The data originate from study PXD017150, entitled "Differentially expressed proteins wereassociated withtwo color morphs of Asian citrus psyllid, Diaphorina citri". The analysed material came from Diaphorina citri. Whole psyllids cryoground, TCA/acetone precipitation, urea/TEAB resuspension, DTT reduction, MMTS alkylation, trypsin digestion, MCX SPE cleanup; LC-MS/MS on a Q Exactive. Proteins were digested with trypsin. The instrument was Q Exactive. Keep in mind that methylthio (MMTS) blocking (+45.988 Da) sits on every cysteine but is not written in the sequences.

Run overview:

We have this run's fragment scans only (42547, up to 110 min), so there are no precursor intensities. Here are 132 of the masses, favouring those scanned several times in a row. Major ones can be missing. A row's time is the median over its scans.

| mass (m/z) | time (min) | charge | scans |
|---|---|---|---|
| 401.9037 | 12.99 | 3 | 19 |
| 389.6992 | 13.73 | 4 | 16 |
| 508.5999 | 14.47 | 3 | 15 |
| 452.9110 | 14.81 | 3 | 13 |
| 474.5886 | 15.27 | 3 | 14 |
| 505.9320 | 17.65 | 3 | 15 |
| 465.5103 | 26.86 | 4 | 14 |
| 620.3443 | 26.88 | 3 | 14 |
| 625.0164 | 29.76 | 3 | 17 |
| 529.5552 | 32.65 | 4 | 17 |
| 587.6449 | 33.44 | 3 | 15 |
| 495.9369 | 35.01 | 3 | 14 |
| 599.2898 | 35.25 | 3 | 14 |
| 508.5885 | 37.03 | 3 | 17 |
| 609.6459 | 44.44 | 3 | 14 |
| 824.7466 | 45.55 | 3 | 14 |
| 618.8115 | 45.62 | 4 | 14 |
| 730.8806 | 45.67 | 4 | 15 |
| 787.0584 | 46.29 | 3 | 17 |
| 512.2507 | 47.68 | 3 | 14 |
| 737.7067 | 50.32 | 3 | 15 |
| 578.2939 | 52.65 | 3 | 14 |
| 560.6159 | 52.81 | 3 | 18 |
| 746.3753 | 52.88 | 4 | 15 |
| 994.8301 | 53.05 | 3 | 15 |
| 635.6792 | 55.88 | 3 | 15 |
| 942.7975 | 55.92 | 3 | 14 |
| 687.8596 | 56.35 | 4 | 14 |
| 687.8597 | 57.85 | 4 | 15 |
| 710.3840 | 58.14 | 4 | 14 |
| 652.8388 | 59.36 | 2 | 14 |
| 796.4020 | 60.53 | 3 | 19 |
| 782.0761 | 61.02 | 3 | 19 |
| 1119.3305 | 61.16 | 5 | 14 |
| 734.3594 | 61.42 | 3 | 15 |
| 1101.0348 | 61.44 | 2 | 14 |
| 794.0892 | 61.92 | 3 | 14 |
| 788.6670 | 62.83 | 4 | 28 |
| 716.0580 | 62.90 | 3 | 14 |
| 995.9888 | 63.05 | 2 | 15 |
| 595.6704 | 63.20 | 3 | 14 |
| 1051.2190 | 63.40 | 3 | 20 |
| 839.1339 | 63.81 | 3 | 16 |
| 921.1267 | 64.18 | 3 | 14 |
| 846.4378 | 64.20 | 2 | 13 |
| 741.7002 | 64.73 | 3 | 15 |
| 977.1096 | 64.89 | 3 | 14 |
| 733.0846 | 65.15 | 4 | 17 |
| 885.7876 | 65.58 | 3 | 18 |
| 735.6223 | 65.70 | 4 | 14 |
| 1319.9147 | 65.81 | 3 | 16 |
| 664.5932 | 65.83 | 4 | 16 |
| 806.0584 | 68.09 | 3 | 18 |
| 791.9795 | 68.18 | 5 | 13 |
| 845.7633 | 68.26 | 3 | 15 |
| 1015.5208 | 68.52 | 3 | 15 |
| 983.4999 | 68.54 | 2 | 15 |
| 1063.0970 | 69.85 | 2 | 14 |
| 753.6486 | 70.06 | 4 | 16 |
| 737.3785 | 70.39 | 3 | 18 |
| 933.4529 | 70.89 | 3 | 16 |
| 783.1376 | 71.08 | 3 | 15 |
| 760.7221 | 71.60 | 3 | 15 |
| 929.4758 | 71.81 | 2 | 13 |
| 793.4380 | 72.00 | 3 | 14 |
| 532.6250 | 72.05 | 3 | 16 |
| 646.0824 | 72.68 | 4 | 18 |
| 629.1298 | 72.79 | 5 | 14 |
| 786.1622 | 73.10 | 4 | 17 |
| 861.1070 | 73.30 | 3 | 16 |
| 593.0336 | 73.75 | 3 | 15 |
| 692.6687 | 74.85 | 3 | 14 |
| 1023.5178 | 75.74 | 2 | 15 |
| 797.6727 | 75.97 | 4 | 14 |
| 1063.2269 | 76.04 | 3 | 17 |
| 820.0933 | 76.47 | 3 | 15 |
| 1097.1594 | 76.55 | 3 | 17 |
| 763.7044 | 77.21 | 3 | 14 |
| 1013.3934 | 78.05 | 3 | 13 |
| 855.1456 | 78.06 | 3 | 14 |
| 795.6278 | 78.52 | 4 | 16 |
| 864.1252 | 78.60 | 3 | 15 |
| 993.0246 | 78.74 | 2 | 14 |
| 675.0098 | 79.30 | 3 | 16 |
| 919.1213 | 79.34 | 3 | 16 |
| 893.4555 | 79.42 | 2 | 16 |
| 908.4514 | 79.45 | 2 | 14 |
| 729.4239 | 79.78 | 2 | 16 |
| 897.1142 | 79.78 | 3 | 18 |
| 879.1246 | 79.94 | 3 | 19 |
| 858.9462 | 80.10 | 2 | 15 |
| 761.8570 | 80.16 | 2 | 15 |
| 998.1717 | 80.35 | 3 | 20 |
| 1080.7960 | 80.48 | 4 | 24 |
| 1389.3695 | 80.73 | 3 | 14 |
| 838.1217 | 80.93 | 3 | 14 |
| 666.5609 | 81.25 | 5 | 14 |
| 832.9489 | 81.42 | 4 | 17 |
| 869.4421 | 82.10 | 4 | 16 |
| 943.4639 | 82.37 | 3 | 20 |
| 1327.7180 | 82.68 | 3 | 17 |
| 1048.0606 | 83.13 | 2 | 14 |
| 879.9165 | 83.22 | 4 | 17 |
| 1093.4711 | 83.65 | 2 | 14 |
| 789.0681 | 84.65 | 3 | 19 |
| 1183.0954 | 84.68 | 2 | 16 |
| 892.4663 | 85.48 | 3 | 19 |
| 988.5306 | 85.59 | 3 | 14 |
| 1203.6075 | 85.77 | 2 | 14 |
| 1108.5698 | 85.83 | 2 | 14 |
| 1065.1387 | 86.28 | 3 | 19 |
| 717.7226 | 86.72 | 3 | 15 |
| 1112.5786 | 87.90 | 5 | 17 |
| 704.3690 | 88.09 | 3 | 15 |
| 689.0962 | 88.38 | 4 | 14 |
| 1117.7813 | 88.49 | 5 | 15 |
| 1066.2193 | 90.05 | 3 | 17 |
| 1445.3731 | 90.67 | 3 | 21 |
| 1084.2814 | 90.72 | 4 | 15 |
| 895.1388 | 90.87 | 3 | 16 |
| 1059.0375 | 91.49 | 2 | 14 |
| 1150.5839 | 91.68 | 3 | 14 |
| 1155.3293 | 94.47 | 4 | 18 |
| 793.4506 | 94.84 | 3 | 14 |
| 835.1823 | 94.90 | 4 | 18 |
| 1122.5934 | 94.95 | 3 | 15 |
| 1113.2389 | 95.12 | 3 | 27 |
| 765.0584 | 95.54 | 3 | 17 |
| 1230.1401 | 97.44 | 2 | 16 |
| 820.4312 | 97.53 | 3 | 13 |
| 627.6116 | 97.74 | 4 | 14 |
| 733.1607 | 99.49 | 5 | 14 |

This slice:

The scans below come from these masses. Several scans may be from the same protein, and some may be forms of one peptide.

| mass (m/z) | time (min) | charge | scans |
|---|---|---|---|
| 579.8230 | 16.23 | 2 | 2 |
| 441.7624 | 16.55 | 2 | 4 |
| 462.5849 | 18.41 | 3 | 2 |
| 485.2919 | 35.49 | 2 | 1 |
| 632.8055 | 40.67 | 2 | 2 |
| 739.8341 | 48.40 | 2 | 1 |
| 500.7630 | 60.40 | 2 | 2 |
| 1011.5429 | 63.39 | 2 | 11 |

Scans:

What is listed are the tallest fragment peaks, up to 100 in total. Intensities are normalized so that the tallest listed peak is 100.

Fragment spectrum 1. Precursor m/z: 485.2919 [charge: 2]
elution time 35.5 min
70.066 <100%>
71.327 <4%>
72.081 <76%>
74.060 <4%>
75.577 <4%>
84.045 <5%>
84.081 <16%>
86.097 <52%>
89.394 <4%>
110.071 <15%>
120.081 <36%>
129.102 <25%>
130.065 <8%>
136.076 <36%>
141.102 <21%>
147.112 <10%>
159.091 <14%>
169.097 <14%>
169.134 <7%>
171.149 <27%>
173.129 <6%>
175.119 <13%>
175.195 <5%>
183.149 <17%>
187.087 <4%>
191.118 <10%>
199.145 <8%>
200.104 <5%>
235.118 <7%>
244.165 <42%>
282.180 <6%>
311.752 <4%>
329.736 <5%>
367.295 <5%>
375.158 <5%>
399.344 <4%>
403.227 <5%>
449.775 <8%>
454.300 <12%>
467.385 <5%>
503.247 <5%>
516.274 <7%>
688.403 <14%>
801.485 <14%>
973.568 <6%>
Explained peaks:
m/z 147.112: y1+
m/z 244.165: y2+
m/z 454.300: y4+
m/z 688.403: y6+
m/z 801.485: y7+
m/z 449.775: y8++
m/z 169.097: b2+
m/z 282.180: b3+
m/z 516.274: b5+
m/z 129.102: y1-H2O+
m/z 141.102: a2+
m/z 70.066: P immonium
m/z 84.081: K-NH3 immonium
m/z 86.097: L/I immonium
m/z 136.076: Y immonium
Hits:
1) APLAYPLPK | firm, 99%
From: Adenylate kinase-like (LOC103514940, A0A1S3DB14)

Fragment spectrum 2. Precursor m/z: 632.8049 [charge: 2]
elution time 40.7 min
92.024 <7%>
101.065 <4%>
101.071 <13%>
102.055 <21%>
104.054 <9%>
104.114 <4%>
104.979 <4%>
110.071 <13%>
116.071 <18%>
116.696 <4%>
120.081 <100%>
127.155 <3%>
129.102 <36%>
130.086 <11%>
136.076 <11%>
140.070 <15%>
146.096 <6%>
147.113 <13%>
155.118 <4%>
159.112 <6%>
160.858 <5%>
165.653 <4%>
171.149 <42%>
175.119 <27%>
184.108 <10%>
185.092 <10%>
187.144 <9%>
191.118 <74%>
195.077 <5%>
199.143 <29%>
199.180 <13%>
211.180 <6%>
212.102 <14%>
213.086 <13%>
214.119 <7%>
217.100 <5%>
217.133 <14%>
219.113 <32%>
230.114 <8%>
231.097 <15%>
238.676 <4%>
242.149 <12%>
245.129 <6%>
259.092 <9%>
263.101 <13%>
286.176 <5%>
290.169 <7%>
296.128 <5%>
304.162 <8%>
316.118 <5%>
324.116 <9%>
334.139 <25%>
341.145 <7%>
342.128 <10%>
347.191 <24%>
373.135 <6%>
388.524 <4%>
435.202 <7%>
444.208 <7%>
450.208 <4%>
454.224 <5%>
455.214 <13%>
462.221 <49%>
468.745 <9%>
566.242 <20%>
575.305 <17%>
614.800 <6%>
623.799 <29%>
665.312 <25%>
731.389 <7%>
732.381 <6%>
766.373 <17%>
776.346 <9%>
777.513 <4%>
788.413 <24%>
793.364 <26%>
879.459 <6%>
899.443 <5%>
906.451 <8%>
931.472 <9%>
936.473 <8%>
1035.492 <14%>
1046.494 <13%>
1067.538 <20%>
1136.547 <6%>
Explained peaks:
m/z 175.119: y1+
m/z 304.162: y2+
m/z 435.202: y3+
m/z 566.242: y4+
m/z 665.312: y5+
m/z 793.364: y6+
m/z 906.451: y7+
m/z 1035.492: y8+
m/z 1136.547: y9+
m/z 230.114: b2+
m/z 776.346: y6-NH3+
m/z 212.102: b2-H2O+
m/z 213.086: b2-NH3+
m/z 341.145: b3-H2O+
m/z 342.128: b3-NH3+
m/z 454.224: b4-H2O+
m/z 455.214: b4-NH3+
m/z 101.071: a1+
m/z 623.799: parent-H2O++
m/z 102.055: E immonium
m/z 104.054: M immonium
Hits:
1) QTELQVMMER | firm, 99%
From: Moesin/ezrin/radixin homolog 1 (LOC103519094, A0A3Q0JDJ2)

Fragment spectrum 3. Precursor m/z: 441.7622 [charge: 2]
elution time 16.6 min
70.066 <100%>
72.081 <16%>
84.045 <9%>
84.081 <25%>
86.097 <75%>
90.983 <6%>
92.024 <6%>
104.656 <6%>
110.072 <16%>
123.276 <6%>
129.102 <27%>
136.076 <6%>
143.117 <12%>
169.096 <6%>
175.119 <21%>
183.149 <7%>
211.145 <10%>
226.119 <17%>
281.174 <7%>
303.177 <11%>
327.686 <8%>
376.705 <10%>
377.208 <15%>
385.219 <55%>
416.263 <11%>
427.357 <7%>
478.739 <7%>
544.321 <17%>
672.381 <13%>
Explained peaks:
m/z 175.119: y1+
m/z 303.177: y2+
m/z 416.263: y3+
m/z 544.321: y4+
m/z 672.381: y5+
m/z 385.219: y6++
m/z 211.145: b2+
m/z 376.705: y6-NH3++
m/z 183.149: a2+
m/z 226.119: internal-PQ
m/z 70.066: P immonium
m/z 84.045: Q-NH3 immonium
m/z 86.097: L/I immonium
Hits:
1) LPQQLQR | firm, 99%
From: Band 7 protein AGAP004871-like isoform X2 (LOC113465310, A0A3Q0IWQ2)

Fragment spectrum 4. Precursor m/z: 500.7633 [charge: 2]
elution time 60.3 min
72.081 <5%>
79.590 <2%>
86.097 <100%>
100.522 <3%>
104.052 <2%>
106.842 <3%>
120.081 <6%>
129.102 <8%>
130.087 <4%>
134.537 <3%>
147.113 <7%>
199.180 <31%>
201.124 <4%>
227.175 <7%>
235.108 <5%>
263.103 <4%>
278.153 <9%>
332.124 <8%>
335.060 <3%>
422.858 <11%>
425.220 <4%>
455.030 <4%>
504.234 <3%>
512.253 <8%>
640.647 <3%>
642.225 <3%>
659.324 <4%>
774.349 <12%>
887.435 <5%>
Explained peaks:
m/z 147.113: y1+
m/z 278.153: y2+
m/z 425.220: y3+
m/z 512.253: y4+
m/z 659.324: y5+
m/z 774.349: y6+
m/z 887.435: y7+
m/z 227.175: b2+
m/z 129.102: y1-H2O+
m/z 130.087: y1-NH3+
m/z 199.180: a2+
m/z 235.108: internal-FS
m/z 263.103: internal-DF
m/z 86.097: L/I immonium
m/z 104.052: M immonium
m/z 120.081: F immonium
Hits:
1) ILDFSFMK | firm, 99%
From: 1,5-anhydro-D-fructose reductase-like (LOC113469218, A0A3Q0J218)

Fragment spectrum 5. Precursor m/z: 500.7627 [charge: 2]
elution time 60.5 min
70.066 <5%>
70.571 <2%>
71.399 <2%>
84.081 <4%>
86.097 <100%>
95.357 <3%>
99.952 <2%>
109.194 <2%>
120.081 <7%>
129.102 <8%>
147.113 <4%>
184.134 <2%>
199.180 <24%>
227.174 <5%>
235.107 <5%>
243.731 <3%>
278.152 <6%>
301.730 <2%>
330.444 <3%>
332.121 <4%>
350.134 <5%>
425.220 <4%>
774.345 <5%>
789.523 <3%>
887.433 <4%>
The same precursor as scan 4 and at about the same time. The peaks in common include that scan's b2+, y1+, y2+, y3+, y6+ and y7+.
Explained peaks:
m/z 147.113: y1+
m/z 278.152: y2+
m/z 425.220: y3+
m/z 774.345: y6+
m/z 887.433: y7+
m/z 227.174: b2+
m/z 129.102: y1-H2O+
m/z 199.180: a2+
m/z 235.107: internal-FS
m/z 332.121: internal-DFS-H2O
m/z 350.134: internal-DFS
m/z 84.081: K-NH3 immonium
m/z 86.097: L/I immonium
m/z 120.081: F immonium
Hits:
1) ILDFSFMK | firm, 98%
From: 1,5-anhydro-D-fructose reductase-like (LOC113469218, A0A3Q0J218)

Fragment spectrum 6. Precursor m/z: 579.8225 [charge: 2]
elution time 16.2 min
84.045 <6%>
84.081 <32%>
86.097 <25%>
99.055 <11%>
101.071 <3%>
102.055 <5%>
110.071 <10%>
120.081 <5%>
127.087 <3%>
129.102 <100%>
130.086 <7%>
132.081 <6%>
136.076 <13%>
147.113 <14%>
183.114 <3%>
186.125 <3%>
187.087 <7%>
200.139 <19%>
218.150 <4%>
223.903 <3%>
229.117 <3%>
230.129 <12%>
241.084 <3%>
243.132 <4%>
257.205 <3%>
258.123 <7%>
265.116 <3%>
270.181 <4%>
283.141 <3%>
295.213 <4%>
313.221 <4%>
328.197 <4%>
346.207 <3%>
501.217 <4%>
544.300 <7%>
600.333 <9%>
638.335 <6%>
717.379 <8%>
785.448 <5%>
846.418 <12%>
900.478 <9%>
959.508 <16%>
Explained peaks:
m/z 147.113: y1+
m/z 218.150: y2+
m/z 346.207: y3+
m/z 717.379: y6+
m/z 846.418: y7+
m/z 959.508: y8+
m/z 544.300: y9++
m/z 200.139: b2+
m/z 313.221: b3+
m/z 129.102: y1-H2O+
m/z 130.086: y1-NH3+
m/z 328.197: y3-H2O+
m/z 183.114: b2-NH3+
m/z 295.213: b3-H2O+
m/z 501.217: internal-LEEE
m/z 84.045: E-H2O immonium
m/z 84.081: K-NH3 immonium
m/z 86.097: L/I immonium
m/z 101.071: Q immonium
m/z 102.055: E immonium
Hits:
1) AKLEEEIQAK | firm, 99%
From: Moesin/ezrin/radixin homolog 1 (LOC103519094, A0A3Q0JDJ2)

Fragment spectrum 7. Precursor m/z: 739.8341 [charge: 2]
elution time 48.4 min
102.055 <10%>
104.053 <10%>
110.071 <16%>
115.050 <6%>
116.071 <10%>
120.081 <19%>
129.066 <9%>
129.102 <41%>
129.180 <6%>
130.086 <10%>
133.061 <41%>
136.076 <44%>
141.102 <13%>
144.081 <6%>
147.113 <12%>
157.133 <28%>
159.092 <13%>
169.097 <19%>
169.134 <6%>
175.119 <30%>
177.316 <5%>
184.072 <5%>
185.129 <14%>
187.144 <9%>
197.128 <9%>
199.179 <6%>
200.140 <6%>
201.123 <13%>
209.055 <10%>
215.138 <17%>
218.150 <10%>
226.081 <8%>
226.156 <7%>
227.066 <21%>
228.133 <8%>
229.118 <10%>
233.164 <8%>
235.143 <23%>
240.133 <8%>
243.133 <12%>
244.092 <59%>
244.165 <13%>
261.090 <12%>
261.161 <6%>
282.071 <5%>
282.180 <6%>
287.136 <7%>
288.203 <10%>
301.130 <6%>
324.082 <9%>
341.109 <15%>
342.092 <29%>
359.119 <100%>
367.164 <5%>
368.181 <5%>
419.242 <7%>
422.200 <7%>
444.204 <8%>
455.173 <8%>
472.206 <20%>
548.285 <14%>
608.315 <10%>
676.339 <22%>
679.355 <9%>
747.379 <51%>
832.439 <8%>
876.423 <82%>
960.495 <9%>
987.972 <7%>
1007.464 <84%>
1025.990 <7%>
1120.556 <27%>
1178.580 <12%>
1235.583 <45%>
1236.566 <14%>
Explained peaks:
m/z 175.119: y1+
m/z 288.203: y2+
m/z 419.242: y3+
m/z 548.285: y4+
m/z 676.339: y5+
m/z 747.379: y6+
m/z 876.423: y7+
m/z 1007.464: y8+
m/z 1120.556: y9+
m/z 1235.583: y10+
m/z 244.092: b2+
m/z 359.119: b3+
m/z 472.206: b4+
m/z 226.081: b2-H2O+
m/z 227.066: b2-NH3+
m/z 341.109: b3-H2O+
m/z 342.092: b3-NH3+
m/z 455.173: b4-NH3+
m/z 201.123: internal-DL-CO
m/z 229.118: internal-DL
m/z 261.090: internal-ME
m/z 102.055: E immonium
m/z 104.053: M immonium
Hits:
1) DQDLMEAQEMIR | firm, 99%
From: Moesin/ezrin/radixin homolog 1 (LOC103519094, A0A3Q0JDJ2)

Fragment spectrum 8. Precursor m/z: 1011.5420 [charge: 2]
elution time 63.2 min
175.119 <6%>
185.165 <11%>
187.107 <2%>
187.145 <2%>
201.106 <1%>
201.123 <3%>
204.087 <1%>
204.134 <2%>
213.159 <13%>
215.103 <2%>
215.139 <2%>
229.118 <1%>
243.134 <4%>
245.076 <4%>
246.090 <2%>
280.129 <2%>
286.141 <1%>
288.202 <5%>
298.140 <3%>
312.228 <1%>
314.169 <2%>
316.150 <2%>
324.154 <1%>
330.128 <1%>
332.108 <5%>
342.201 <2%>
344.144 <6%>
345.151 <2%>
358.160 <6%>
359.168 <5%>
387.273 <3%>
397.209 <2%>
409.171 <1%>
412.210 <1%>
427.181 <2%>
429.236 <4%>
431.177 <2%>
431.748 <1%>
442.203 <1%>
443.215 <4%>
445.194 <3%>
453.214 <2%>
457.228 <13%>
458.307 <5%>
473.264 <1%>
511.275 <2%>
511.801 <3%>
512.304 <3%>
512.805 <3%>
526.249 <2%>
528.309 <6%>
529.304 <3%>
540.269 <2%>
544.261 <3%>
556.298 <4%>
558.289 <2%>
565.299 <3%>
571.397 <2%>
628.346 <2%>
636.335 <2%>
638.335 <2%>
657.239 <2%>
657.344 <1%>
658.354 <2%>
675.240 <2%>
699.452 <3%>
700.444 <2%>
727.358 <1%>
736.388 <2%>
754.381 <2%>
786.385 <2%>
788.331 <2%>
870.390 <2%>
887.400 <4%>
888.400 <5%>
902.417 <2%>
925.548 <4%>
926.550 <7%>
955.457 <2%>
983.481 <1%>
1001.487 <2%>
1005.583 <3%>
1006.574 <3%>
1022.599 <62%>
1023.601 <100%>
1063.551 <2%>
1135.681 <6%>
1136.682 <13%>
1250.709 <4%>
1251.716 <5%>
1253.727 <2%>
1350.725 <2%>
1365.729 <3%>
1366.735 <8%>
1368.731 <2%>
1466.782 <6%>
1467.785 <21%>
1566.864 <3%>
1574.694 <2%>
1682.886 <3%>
Explained peaks: no ion series assigned
Hits: none found

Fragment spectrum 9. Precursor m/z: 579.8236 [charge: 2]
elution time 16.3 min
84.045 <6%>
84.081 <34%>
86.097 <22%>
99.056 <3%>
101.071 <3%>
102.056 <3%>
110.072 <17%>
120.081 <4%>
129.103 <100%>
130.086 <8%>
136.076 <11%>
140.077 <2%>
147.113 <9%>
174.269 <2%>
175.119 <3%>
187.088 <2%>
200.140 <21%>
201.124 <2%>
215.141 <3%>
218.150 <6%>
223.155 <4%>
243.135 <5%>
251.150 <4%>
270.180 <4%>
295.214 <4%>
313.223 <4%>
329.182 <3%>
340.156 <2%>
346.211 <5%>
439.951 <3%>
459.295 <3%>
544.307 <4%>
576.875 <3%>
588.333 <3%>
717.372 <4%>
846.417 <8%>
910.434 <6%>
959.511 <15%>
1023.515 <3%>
The same precursor as scan 6 and at about the same time. The peaks in common include that scan's b3+, y1+, y2+, y3+, y6+, y7+, y8+ and y9++.
Explained peaks:
m/z 147.113: y1+
m/z 218.150: y2+
m/z 346.211: y3+
m/z 459.295: y4+
m/z 588.333: y5+
m/z 717.372: y6+
m/z 846.417: y7+
m/z 959.511: y8+
m/z 544.307: y9++
m/z 200.140: b2+
m/z 313.223: b3+
m/z 129.103: y1-H2O+
m/z 130.086: y1-NH3+
m/z 201.124: y2-NH3+
m/z 329.182: y3-NH3+
m/z 295.214: b3-H2O+
m/z 84.045: E-H2O immonium
m/z 84.081: K-NH3 immonium
m/z 86.097: L/I immonium
m/z 101.071: Q immonium
m/z 102.056: E immonium
Hits:
1) AKLEEEIQAK | firm, 99%
From: Moesin/ezrin/radixin homolog 1 (LOC103519094, A0A3Q0JDJ2)

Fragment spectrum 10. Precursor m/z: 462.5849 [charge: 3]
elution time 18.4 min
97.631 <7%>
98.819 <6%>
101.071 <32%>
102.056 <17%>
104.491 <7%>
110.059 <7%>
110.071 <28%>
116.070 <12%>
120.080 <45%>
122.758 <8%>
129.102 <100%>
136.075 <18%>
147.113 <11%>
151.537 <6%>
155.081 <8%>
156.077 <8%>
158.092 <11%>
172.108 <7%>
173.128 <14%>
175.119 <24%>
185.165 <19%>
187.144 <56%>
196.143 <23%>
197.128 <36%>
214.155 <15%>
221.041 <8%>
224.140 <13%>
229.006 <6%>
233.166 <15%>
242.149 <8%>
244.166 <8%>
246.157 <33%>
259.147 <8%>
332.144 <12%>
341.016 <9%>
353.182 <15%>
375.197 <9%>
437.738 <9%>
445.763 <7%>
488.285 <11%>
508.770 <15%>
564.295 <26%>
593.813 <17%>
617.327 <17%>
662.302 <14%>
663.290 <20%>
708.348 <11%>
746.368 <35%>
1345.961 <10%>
Explained peaks:
m/z 175.119: y1+
m/z 246.157: y2+
m/z 375.197: y3+
m/z 488.285: y4+
m/z 617.327: y5+
m/z 746.368: y6+
m/z 437.738: y7++
m/z 508.770: y9++
m/z 242.149: b2+
m/z 158.092: y1-NH3+
m/z 564.295: y10-NH3++
m/z 224.140: b2-H2O+
m/z 353.182: b3-NH3+
m/z 101.071: a1+
m/z 214.155: a2+
m/z 102.056: E immonium
Hits:
1) QLQAAKEELEAR | firm, 99%
From: Moesin/ezrin/radixin homolog 1 (LOC103519094, A0A3Q0JDJ2)

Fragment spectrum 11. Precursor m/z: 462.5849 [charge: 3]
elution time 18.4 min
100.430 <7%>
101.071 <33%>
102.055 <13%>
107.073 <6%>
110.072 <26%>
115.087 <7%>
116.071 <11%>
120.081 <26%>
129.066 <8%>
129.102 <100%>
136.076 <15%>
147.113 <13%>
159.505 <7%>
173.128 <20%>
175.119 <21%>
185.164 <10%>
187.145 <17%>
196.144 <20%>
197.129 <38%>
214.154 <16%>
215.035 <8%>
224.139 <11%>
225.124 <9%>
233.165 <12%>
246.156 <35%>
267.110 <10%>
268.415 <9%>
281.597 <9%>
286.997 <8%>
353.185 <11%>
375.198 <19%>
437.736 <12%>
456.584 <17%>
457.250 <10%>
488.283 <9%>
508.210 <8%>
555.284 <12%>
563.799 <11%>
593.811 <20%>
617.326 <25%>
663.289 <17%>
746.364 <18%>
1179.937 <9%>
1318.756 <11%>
The same precursor as scan 10 and at about the same time. Shared peaks include scan 10's y1+, y2+, y3+, y4+, y5+, y6+ and y7++.
Explained peaks:
m/z 175.119: y1+
m/z 246.156: y2+
m/z 375.198: y3+
m/z 488.283: y4+
m/z 617.326: y5+
m/z 746.364: y6+
m/z 437.736: y7++
m/z 563.799: y10-H2O++
m/z 224.139: b2-H2O+
m/z 225.124: b2-NH3+
m/z 353.185: b3-NH3+
m/z 101.071: a1+
m/z 214.154: a2+
m/z 456.584: parent-H2O+++
m/z 102.055: E immonium
Hits:
1) QLQAAKEELEAR | firm, 99%
From: Moesin/ezrin/radixin homolog 1 (LOC103519094, A0A3Q0JDJ2)

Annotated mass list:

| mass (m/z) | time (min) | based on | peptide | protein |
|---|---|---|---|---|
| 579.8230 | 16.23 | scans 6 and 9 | AKLEEEIQAK | Moesin/ezrin/radixin homolog 1 (A0A3Q0JDJ2) |
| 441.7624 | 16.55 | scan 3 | LPQQLQR | Band 7 protein AGAP004871-like isoform X2 (A0A3Q0IWQ2) |
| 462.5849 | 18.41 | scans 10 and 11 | QLQAAKEELEAR | Moesin/ezrin/radixin homolog 1 (A0A3Q0JDJ2) |
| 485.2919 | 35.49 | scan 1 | APLAYPLPK | Adenylate kinase-like (A0A1S3DB14) |
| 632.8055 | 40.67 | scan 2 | QTELQVMMER | Moesin/ezrin/radixin homolog 1 (A0A3Q0JDJ2) |
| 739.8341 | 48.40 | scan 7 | DQDLMEAQEMIR | Moesin/ezrin/radixin homolog 1 (A0A3Q0JDJ2) |
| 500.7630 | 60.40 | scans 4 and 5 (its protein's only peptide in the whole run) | ILDFSFMK | 1,5-anhydro-D-fructose reductase-like (A0A3Q0J218) (rests on one peptide) |
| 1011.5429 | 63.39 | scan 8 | unknown | - |

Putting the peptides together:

- Scans 2, 6, 7, 9, 10 and 11: 4 peptides of Moesin/ezrin/radixin homolog 1 (LOC103519094, A0A3Q0JDJ2). These scans cover residues 206-217, 225-246 and 259-268 of its 281 residues.